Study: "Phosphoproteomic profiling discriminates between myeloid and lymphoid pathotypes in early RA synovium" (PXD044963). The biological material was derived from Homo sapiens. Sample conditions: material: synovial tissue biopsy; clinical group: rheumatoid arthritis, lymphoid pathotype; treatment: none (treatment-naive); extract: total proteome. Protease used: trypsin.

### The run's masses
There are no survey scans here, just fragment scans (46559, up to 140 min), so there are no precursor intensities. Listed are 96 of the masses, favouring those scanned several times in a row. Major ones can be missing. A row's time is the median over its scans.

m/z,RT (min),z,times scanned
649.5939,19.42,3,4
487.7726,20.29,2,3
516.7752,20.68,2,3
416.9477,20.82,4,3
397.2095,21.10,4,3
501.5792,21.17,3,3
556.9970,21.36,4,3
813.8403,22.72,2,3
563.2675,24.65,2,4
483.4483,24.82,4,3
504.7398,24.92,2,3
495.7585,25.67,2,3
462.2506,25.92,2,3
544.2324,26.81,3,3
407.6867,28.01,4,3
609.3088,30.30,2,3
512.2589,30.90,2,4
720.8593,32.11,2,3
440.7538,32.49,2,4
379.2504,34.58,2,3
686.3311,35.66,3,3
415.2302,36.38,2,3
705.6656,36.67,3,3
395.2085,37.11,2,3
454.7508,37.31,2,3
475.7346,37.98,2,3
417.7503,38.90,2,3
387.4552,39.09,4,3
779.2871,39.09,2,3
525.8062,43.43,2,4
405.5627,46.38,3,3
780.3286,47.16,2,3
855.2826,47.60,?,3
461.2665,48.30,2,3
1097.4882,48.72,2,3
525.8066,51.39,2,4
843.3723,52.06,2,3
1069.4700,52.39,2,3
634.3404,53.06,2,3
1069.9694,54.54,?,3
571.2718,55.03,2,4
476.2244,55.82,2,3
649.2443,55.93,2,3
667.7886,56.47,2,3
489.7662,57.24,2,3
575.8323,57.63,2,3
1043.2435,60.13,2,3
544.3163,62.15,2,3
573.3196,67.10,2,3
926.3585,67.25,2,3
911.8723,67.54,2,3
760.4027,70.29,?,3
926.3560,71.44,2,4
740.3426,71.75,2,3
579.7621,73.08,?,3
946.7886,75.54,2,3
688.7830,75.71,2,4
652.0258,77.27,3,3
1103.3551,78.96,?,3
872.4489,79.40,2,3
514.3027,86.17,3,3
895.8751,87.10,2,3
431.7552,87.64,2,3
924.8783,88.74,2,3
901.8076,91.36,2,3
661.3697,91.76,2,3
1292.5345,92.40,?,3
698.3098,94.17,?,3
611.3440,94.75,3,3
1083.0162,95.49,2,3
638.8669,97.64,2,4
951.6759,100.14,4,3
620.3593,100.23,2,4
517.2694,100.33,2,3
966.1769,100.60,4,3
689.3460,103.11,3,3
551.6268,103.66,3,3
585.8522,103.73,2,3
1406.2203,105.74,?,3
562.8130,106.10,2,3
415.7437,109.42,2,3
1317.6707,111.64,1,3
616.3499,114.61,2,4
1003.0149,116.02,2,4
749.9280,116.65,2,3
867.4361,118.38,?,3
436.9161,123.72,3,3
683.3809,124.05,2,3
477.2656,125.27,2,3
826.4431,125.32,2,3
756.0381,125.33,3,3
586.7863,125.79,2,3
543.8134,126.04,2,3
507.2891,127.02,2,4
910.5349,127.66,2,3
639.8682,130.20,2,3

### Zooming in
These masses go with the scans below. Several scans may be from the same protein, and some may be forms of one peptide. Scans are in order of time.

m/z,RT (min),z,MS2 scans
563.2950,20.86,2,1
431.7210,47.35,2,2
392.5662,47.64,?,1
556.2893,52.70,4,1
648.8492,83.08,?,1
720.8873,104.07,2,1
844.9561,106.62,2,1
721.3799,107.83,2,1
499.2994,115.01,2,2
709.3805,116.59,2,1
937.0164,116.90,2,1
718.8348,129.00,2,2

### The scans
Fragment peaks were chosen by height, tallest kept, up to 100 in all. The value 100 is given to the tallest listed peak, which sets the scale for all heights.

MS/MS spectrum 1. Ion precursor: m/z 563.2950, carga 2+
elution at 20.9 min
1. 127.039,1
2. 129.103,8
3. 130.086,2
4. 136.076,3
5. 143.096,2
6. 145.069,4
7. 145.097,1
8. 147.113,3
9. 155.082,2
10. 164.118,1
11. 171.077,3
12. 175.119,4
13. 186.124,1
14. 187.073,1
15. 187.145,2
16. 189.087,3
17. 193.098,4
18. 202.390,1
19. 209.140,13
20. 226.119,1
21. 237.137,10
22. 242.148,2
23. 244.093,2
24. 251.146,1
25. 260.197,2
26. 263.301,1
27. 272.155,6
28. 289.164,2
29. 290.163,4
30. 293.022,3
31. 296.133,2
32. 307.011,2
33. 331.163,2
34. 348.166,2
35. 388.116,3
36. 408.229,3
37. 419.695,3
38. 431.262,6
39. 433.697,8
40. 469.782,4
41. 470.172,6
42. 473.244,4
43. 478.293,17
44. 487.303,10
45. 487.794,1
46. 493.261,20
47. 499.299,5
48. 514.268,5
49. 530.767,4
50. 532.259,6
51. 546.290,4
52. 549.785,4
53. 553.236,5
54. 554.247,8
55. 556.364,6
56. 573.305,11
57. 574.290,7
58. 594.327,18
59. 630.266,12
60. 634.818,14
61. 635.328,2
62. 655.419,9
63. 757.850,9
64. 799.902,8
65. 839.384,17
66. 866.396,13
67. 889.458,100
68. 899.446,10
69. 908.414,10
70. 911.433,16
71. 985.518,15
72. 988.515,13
Fragment assignments: 147.113: y1; 260.197: y2; 431.262: y4; 594.327: y5; 889.458: y8; 988.515: y9; 237.137: b2; 532.259: b5; 348.166: b6++; 866.396: b8; 433.697: b8++; 129.103: y1-H2O; 130.086: y1-NH3; 290.163: b3-H2O; 209.140: a2; 296.133: int(ASH); 136.076: Imm-Y
Proposed sequence: HVASHYGNIK [near certain, 98%]

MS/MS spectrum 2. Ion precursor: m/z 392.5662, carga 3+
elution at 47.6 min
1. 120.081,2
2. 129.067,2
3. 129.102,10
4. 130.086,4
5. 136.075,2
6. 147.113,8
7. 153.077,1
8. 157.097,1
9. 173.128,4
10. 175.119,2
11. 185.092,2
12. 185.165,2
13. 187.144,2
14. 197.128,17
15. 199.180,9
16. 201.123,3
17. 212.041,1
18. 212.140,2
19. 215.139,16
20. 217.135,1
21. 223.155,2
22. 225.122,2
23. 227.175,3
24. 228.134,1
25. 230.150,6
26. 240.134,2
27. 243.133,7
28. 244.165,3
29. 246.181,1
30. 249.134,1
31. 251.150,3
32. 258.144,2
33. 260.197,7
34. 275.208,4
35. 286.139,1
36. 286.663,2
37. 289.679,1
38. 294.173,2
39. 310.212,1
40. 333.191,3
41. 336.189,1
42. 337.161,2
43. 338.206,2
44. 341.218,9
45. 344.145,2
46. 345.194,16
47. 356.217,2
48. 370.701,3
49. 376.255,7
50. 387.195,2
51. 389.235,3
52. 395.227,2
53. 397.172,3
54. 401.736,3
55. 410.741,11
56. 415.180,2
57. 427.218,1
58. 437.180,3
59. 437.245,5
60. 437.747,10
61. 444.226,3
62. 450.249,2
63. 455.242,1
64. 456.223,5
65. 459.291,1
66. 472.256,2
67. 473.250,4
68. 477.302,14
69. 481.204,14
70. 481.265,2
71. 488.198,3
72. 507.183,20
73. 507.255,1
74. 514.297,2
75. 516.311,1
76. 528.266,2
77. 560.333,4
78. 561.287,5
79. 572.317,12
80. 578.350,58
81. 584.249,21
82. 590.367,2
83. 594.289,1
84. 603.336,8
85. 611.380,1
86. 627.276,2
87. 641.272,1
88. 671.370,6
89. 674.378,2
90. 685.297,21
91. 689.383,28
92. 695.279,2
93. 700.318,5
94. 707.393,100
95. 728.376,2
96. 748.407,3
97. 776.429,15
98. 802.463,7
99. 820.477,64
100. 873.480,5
Fragment assignments: 147.113: y1; 275.208: y2; 376.255: y3; 477.302: y4; 578.350: y5; 289.679: y5++; 707.393: y6; 820.477: y7; 410.741: y7++; 243.133: b2; 356.217: b3; 129.102: y1-H2O; 130.086: y1-NH3; 459.291: y4-H2O; 230.150: y4-H2O++; 689.383: y6-H2O; 345.194: y6-H2O++; 802.463: y7-H2O; 401.736: y7-H2O++; 225.122: b2-H2O; 338.206: b3-H2O; 215.139: a2; 199.180: int(II-CO); 227.175: int(II)
Proposed sequence: EIILETTTKK [near certain, 99%]

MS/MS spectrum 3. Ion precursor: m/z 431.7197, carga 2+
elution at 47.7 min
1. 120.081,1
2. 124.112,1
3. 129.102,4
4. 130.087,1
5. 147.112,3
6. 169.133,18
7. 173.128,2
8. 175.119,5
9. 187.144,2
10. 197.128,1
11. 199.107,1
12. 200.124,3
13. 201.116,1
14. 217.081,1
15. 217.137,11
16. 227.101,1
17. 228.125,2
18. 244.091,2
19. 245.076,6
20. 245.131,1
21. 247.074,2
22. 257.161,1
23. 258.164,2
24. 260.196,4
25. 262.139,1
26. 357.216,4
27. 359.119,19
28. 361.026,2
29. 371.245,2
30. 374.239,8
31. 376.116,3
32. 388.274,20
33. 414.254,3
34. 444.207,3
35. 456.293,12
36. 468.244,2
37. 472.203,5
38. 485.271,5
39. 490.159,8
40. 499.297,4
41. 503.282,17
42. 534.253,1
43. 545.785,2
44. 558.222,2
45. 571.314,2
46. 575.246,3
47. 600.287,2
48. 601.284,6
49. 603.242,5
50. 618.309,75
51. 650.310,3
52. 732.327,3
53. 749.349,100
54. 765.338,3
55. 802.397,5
Fragment assignments: 147.112: y1; 260.196: y2; 374.239: y3; 503.282: y4; 618.309: y5; 749.349: y6; 245.131: b2; 603.242: b5; 129.102: y1-H2O; 130.087: y1-NH3; 357.216: y3-NH3; 485.271: y4-H2O; 601.284: y5-NH3; 732.327: y6-NH3; 217.137: a2; 575.246: a5; 217.081: int(DQ[+0.9840]-CO); 244.091: int(Q[+0.9840]N); 245.076: int(DQ[+0.9840]); 247.074: int(MD); 359.119: int(DQ[+0.9840]N); 376.116: int(MDQ[+0.9840]); 472.203: int(DQ[+0.9840]NL); 490.159: int(MDQ[+0.9840]N)
Proposed sequence: LMDQ[+0.9840]NLK [near certain, 98%]

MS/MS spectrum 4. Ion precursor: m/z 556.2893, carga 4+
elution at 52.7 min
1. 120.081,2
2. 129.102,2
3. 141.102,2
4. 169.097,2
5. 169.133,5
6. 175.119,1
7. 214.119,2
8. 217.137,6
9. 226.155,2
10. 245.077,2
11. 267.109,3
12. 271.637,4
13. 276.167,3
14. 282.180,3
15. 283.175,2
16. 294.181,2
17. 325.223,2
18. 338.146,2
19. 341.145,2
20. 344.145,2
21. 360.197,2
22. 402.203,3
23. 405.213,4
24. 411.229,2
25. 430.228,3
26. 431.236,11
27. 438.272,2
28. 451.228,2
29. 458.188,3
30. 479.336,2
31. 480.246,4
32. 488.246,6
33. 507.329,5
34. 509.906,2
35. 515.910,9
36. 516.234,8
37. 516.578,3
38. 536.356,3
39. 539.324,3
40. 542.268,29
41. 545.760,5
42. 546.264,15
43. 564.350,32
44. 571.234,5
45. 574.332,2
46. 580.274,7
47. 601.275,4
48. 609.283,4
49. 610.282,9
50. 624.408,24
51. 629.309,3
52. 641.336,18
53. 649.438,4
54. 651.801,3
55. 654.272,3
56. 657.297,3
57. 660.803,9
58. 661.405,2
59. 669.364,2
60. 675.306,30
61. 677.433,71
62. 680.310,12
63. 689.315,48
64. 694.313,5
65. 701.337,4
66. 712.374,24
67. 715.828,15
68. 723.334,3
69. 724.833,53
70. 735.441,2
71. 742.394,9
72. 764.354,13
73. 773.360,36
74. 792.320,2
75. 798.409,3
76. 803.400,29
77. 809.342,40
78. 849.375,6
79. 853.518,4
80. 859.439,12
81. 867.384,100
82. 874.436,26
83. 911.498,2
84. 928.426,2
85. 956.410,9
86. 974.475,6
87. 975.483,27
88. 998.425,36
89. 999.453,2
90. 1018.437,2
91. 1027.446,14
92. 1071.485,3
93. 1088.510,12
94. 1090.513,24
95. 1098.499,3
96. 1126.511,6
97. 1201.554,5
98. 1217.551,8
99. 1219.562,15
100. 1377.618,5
Fragment assignments: 175.119: y1; 360.197: y3; 431.236: y4; 546.264: y5; 675.306: y6; 803.400: y7; 402.203: y7++; 874.436: y8; 975.483: y9; 488.246: y9++; 1090.513: y10; 545.760: y10++; 1219.562: y11; 610.282: y11++; 660.803: y12++; 1377.618: y13; 689.315: y13++; 724.833: y14++; 773.360: y15++; 515.910: y15+++; 564.350: b6; 677.433: b7; 657.297: y6-H2O; 1201.554: y11-H2O; 601.275: y11-H2O++; 651.801: y12-H2O++; 680.310: y13-H2O++; 715.828: y14-H2O++; 764.354: y15-H2O++; 536.356: a6; 649.438: a7; 141.102: int(PA-CO); 169.097: int(PA); 226.155: int(PK); 245.077: int(ED); 282.180: int(PAL); 283.175: int(GPK); 430.228: int(TAKE); 507.329: int(PKPAL); 571.234: int(PAGTED)
Proposed sequence: LGPKPALPAGTEDTAKEDAANR [near certain, 99%]

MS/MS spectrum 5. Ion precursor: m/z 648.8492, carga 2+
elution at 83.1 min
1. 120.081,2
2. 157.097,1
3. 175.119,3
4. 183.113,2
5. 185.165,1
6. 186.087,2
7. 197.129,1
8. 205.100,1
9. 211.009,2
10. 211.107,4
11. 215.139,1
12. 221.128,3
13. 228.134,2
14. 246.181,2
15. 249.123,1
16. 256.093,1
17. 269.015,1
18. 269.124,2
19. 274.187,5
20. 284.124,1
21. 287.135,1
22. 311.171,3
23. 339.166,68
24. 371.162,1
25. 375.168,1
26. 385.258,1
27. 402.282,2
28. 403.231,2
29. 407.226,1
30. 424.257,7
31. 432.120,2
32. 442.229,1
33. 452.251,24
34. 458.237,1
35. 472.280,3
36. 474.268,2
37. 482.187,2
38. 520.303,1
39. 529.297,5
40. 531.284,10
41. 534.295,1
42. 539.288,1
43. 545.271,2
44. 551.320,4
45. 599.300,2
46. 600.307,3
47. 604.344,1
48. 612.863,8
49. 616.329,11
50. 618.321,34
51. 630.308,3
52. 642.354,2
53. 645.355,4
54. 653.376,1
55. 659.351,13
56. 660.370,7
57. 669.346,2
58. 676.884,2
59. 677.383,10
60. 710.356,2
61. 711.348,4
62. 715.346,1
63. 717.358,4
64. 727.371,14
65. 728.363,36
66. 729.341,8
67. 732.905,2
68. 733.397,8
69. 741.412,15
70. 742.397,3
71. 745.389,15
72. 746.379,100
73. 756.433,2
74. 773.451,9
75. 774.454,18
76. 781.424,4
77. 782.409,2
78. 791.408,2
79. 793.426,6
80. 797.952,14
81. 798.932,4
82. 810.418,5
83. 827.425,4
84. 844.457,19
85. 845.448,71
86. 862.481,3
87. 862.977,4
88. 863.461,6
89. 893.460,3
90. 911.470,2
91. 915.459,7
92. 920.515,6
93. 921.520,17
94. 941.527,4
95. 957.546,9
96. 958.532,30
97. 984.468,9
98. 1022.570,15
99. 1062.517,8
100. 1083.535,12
Fragment assignments: 175.119: y1; 274.187: y2; 403.231: y3; 474.268: y4; 531.284: y5; 618.321: y6; 746.379: y7; 845.448: y8; 958.532: y9; 211.107: b2; 339.166: b3; 452.251: b4; 551.320: b5; 600.307: y6-H2O; 728.363: y7-H2O; 534.295: b5-NH3; 183.113: a2; 311.171: a3; 424.257: a4; 228.134: int(VQ)
Proposed sequence: [-17.0265]-QVQLVQSGAEVR [near certain, 99%]

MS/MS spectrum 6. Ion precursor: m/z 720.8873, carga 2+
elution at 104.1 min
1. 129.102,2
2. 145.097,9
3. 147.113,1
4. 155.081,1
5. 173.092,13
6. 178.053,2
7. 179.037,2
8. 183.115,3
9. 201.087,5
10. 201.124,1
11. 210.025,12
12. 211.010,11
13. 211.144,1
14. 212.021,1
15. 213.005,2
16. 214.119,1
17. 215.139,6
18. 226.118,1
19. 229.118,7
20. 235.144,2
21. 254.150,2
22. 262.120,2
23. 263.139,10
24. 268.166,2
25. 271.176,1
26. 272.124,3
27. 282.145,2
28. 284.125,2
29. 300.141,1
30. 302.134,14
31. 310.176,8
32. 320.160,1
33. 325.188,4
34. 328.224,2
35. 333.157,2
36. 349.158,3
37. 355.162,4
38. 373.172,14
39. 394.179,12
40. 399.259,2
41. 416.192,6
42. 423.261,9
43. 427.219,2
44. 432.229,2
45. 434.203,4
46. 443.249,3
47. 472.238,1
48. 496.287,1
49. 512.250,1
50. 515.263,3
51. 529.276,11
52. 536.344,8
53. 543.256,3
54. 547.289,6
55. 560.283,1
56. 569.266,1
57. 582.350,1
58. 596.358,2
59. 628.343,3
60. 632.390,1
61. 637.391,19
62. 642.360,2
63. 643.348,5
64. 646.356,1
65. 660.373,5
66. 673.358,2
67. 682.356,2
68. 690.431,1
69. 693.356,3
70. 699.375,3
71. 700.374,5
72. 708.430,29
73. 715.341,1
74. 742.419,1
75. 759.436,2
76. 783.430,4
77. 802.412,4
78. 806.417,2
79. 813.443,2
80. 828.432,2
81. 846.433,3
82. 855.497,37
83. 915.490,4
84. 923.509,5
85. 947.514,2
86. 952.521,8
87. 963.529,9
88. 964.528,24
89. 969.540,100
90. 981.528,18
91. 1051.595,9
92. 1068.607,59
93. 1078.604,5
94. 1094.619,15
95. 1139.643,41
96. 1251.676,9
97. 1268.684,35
Fragment assignments: 147.113: y1; 310.176: y2; 423.261: y3; 536.344: y4; 637.391: y5; 708.430: y6; 855.497: y7; 969.540: y8; 1068.607: y9; 1139.643: y10; 1268.684: y11; 173.092: b2; 302.134: b3; 373.172: b4; 472.238: b5; 129.102: y1-H2O; 952.521: y8-NH3; 155.081: b2-H2O; 284.125: b3-H2O; 355.162: b4-H2O; 715.341: b7-H2O; 145.097: a2; 201.087: int(AE); 214.119: int(VN); 215.139: int(TL); 262.120: int(NF); 272.124: int(AEA); 320.160: int(FAT); 328.224: int(TLL); 333.157: int(NFA); 399.259: int(ATLL); 434.203: int(NFAT)
Proposed sequence: TAEAVNFATLLYK [near certain, 99%]

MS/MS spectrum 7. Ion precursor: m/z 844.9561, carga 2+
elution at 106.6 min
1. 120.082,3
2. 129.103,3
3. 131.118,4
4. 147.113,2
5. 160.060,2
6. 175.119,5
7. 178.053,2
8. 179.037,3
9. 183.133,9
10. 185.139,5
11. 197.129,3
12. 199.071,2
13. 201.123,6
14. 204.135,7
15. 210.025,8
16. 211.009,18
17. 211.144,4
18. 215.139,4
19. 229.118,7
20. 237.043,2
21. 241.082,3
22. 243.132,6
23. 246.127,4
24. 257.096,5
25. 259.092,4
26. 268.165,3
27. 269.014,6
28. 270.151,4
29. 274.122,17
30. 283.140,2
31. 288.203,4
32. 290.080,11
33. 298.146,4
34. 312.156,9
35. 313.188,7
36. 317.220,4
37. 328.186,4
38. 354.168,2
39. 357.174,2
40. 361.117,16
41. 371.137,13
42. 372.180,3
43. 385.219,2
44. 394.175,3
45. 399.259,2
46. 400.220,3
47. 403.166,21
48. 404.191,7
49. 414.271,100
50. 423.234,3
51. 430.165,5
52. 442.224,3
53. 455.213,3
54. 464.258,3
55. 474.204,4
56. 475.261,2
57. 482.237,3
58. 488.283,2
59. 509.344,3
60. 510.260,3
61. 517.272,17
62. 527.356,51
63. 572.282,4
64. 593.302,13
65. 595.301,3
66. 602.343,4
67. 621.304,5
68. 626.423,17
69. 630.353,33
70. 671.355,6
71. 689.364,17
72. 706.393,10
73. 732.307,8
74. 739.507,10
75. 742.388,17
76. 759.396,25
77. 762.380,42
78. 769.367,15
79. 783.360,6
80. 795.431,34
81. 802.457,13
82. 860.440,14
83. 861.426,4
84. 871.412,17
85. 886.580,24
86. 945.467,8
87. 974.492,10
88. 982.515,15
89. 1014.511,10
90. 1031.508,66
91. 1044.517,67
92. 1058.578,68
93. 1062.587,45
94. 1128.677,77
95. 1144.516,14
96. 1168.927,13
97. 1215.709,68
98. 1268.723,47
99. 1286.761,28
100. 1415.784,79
Fragment assignments: 147.113: y1; 204.135: y2; 317.220: y3; 414.271: y4; 527.356: y5; 626.423: y6; 739.507: y7; 886.580: y8; 1128.677: y12; 1215.709: y13; 1286.761: y14; 1415.784: y15; 274.122: b2; 403.166: b3; 474.204: b4; 732.307: b8; 129.103: y1-H2O; 1268.723: y14-H2O; 246.127: a2; 268.165: int(PLG); 361.117: int(C[+57.0215]EA); 120.082: Imm-F
Proposed sequence: IC[+57.0215]EASGGGAFLVLPLGK [near certain, 99%]

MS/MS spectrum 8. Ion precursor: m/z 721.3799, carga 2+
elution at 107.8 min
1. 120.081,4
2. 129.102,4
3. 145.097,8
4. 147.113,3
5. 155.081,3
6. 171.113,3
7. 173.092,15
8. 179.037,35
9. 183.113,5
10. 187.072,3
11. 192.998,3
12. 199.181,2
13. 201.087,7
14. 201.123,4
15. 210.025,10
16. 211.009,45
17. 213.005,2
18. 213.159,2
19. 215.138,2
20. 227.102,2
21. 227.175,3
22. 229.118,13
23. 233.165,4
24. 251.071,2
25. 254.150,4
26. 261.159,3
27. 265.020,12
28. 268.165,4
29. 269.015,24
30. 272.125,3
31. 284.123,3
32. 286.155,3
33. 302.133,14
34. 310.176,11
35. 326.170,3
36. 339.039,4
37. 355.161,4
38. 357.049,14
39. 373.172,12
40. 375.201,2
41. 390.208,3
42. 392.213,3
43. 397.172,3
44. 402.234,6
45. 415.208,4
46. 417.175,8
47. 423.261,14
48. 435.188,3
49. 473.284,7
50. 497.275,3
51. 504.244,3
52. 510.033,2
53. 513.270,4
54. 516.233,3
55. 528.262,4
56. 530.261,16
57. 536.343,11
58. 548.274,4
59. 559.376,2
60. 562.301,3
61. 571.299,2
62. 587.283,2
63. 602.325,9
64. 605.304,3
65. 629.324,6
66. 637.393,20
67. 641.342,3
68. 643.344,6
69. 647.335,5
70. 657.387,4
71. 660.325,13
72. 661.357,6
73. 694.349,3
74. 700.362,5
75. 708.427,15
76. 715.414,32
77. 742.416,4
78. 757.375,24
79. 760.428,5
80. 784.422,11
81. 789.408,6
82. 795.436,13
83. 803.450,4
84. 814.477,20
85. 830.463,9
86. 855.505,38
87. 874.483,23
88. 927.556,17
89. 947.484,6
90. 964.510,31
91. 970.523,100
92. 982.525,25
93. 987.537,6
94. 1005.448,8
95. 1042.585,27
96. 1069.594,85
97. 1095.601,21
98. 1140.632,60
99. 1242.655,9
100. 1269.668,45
Compared with scan 6, this peptide measures about 0.99 Da heavier. Shared peaks include that scan's b4, y1, y2, y3, y4, y5, y6 and y7. Moved by the same mass: scan 6's y8 to 970.523, y9 to 1069.594, y10 to 1140.632, y11 to 1269.668.
Fragment assignments: 147.113: y1; 310.176: y2; 423.261: y3; 536.343: y4; 637.393: y5; 708.427: y6; 855.505: y7; 970.523: y8; 1069.594: y9; 1140.632: y10; 1269.668: y11; 173.092: b2; 302.133: b3; 373.172: b4; 129.102: y1-H2O; 562.301: y10-NH3++; 155.081: b2-H2O; 284.123: b3-H2O; 355.161: b4-H2O; 145.097: a2; 171.113: int(AV); 199.181: int(LL-CO); 201.087: int(AE); 215.138: int(TL); 227.175: int(LL); 272.125: int(AEA); 435.188: int(N[+0.9840]FAT); 120.081: Imm-F
Proposed sequence: TAEAVN[+0.9840]FATLLYK [near certain, 99%]

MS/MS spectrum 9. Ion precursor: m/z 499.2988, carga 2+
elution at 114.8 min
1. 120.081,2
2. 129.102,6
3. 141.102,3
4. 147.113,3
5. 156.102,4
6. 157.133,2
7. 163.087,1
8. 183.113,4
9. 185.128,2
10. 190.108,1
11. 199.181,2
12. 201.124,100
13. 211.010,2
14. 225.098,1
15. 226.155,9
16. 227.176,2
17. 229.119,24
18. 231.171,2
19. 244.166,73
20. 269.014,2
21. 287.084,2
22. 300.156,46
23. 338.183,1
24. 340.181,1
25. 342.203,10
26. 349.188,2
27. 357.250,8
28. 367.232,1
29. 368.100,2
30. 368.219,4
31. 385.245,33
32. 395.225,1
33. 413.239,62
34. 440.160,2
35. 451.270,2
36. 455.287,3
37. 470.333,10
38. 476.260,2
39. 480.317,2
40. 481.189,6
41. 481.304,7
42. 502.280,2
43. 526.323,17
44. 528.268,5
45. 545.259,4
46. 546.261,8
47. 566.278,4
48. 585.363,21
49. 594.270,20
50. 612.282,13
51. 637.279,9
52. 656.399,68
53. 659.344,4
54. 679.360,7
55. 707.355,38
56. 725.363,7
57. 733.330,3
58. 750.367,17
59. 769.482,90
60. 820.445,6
Fragment assignments: 147.113: y1; 244.166: y2; 357.250: y3; 470.333: y4; 585.363: y5; 656.399: y6; 769.482: y7; 385.245: y7++; 229.119: b2; 342.203: b3; 413.239: b4; 528.268: b5; 129.102: y1-H2O; 226.155: y2-H2O; 395.225: b4-H2O; 201.124: a2; 157.133: int(LA-CO); 185.128: int(LA); 199.181: int(IL-CO); 227.176: int(IL); 300.156: int(LAD)
Proposed sequence: DILADLIPK [near certain, 99%]

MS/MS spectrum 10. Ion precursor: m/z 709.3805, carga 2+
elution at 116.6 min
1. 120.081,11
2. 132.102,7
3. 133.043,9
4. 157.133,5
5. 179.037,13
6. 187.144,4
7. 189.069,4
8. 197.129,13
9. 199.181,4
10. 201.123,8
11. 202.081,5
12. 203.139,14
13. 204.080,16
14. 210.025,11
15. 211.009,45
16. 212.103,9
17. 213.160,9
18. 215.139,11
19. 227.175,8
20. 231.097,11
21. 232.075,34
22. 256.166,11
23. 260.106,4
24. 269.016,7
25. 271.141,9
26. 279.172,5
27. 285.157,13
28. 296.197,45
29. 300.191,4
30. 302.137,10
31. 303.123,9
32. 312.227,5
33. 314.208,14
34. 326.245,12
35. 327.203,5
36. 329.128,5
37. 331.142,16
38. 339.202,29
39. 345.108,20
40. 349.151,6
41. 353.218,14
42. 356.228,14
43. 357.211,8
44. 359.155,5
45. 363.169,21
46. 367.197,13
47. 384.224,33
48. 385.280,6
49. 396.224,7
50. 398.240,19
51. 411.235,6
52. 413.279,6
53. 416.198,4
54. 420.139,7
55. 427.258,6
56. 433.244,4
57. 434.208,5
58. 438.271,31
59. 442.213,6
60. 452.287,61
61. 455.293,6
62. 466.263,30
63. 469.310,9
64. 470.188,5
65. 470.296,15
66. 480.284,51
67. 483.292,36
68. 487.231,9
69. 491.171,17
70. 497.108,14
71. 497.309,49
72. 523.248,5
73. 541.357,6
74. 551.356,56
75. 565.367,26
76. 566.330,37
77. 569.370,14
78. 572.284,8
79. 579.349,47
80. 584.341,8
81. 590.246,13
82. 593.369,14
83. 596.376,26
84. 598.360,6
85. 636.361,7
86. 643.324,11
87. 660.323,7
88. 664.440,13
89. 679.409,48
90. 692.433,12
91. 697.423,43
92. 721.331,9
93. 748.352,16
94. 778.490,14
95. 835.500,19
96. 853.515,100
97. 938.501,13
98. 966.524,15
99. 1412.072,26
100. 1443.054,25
Fragment assignments: 132.102: y1; 203.139: y2; 363.169: y3; 434.208: y4; 721.331: y7; 215.139: b2; 314.208: b3; 413.279: b4; 470.296: b5; 569.370: b6; 697.423: b8; 853.515: b10; 416.198: y4-H2O; 197.129: b2-H2O; 296.197: b3-H2O; 452.287: b5-H2O; 551.356: b6-H2O; 679.409: b8-H2O; 778.490: b9-H2O; 835.500: b10-H2O; 187.144: a2; 385.280: a4; 256.166: int(VVG); 260.106: int(GMA); 285.157: int(GVGA); 300.191: int(TVV); 327.203: int(VGAV); 357.211: int(TVVG); 420.139: int(GMAC[+57.0215]); 133.043: Imm-C(cam)
Proposed sequence: ITVVGVGAVGMAC[+57.0215]AI [near certain, 99%]

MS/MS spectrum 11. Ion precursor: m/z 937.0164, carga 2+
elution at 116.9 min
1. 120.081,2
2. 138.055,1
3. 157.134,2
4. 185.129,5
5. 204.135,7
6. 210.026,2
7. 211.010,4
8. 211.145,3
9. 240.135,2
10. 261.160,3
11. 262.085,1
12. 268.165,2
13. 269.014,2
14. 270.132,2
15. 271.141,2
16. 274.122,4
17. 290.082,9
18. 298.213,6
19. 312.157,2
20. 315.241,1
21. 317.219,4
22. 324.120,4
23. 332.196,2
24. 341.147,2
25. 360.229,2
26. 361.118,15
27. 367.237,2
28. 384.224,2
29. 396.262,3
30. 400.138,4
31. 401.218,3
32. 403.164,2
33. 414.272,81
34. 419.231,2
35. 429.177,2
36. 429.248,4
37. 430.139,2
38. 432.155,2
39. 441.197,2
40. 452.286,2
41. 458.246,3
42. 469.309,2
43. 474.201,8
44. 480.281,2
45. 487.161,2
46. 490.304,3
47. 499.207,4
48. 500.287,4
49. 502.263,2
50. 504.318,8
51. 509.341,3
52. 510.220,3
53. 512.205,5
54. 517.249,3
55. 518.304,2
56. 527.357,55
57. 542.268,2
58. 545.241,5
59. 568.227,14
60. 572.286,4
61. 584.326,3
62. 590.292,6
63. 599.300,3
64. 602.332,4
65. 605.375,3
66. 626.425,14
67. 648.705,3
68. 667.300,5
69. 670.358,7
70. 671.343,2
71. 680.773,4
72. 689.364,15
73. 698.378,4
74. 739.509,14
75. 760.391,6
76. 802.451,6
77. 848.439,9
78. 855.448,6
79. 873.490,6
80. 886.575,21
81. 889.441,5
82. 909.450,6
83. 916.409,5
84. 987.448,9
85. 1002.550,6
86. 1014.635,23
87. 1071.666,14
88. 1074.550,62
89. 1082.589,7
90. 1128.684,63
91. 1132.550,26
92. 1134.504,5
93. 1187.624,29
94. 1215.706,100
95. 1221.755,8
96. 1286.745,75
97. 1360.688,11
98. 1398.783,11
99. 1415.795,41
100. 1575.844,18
Against scan 7, this peptide measures about 184.12 Da heavier. The peaks in common include scan 7's y5, y6, y7, y8, y12, y13, y14 and y15. Moved by the same mass: scan 7's b2 to 458.246 (b4 here), b8 to 916.409 (b10 here).
Fragment assignments: 204.135: y2; 317.219: y3; 414.272: y4; 527.357: y5; 626.425: y6; 739.509: y7; 886.575: y8; 1014.635: y10; 1071.666: y11; 1128.684: y12; 1215.706: y13; 1286.745: y14; 1415.795: y15; 1575.844: y16; 185.129: b2; 298.213: b3; 458.246: b4; 916.409: b10; 987.448: b11; 396.262: y4-H2O; 1398.783: y15-NH3; 157.134: a2; 211.145: int(LP); 261.160: int(FL); 262.085: int(C[+57.0215]E-CO); 268.165: int(PLG); 274.122: int(IC[+57.0215]); 290.082: int(C[+57.0215]E); 332.196: int(AFL); 360.229: int(FLV); 361.118: int(C[+57.0215]EA); 403.164: int(IC[+57.0215]E); 474.201: int(IC[+57.0215]EA); 120.081: Imm-F
Proposed sequence: ALIC[+57.0215]EASGGGAFLVLPLGK [near certain, 99%]

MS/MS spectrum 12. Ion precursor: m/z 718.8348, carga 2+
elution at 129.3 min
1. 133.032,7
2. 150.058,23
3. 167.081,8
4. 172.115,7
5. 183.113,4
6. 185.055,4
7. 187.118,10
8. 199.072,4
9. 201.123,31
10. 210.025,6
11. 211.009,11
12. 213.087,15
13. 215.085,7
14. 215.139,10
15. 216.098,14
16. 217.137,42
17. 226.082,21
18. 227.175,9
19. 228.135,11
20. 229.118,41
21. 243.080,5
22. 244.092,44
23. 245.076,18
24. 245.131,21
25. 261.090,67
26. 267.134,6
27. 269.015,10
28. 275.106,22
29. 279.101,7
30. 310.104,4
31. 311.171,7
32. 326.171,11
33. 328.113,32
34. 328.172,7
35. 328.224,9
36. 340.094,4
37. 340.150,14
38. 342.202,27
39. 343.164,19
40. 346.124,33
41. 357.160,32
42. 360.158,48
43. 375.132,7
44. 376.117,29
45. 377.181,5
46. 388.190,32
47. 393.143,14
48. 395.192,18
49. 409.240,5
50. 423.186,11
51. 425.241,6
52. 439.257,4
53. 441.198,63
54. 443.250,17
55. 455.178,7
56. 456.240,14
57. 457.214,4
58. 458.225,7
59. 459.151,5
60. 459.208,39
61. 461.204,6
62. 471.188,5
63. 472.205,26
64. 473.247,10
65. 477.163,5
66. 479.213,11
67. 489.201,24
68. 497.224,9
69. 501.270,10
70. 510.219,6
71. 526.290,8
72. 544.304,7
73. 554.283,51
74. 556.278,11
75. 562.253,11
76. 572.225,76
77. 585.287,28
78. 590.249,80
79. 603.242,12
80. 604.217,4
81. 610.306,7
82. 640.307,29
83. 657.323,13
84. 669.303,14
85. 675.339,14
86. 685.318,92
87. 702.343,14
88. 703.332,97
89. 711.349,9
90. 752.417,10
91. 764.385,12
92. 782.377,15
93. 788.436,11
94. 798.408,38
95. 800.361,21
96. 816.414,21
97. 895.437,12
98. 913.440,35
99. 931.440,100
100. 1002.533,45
Fragment assignments: 150.058: y1; 279.101: y2; 393.143: y3; 245.131: b2; 360.158: b3; 489.201: b4; 590.249: b5; 703.332: b6; 816.414: b7; 931.440: b8; 261.090: y2-H2O; 375.132: y3-H2O; 376.117: y3-NH3; 603.242: y5-H2O; 471.188: b4-H2O; 685.318: b6-H2O; 798.408: b7-H2O; 913.440: b8-H2O; 217.137: a2; 461.204: a4; 562.253: a5; 675.339: a6; 328.113: int(DQ[+0.9840]T-H2O); 328.224: int(TLL); 342.202: int(LLD); 343.164: int(DLN); 346.124: int(DQ[+0.9840]T); 443.250: int(TLLD); 459.208: int(LDQ[+0.9840]T); 472.205: int(DLNE)
Proposed sequence: MLDQ[+0.9840]TLLDLNEM [near certain, 99%]

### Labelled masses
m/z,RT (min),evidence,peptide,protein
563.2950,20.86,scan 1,HVASHYGNIK,ANK1
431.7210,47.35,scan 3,LMDQ[+0.9840]NLK,TPM3 (or a close relative)
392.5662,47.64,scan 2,EIILETTTKK,ANK1
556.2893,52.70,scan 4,LGPKPALPAGTEDTAKEDAANR,GSN
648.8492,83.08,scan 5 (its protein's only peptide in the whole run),[-17.0265]-QVQLVQSGAEVR,Immunoglobulin epsilon heavy chain (P0DOX4) (rests on one peptide)
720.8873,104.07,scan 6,TAEAVNFATLLYK,ANK1
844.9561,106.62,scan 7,IC[+57.0215]EASGGGAFLVLPLGK,CORO1A
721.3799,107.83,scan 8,TAEAVN[+0.9840]FATLLYK,ANK1
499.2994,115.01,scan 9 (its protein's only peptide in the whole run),DILADLIPK,CS (rests on one peptide)
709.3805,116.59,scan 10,ITVVGVGAVGMAC[+57.0215]AI,LDHA
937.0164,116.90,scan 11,ALIC[+57.0215]EASGGGAFLVLPLGK,CORO1A
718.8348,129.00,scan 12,MLDQ[+0.9840]TLLDLNEM,TPM3

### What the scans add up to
- Scans 1, 2, 6 and 8: 3 peptides of Ankyrin-1 (ANK1, P16157). These scans cover residues 68-77, 706-715 and 1219-1231 of its 1881 residues.
- Scans 3 and 12: 2 peptides of Isoform 2 of Tropomyosin alpha-3 chain (TPM3, P06753-2). These scans cover residues 163-169 and 237-248 of its 248 residues. 1 of the peptides could also come from a close relative.
- Scans 7 and 11: 2 peptides of Coronin-1A (CORO1A, P31146). These scans cover residues 48-66 of its 461 residues.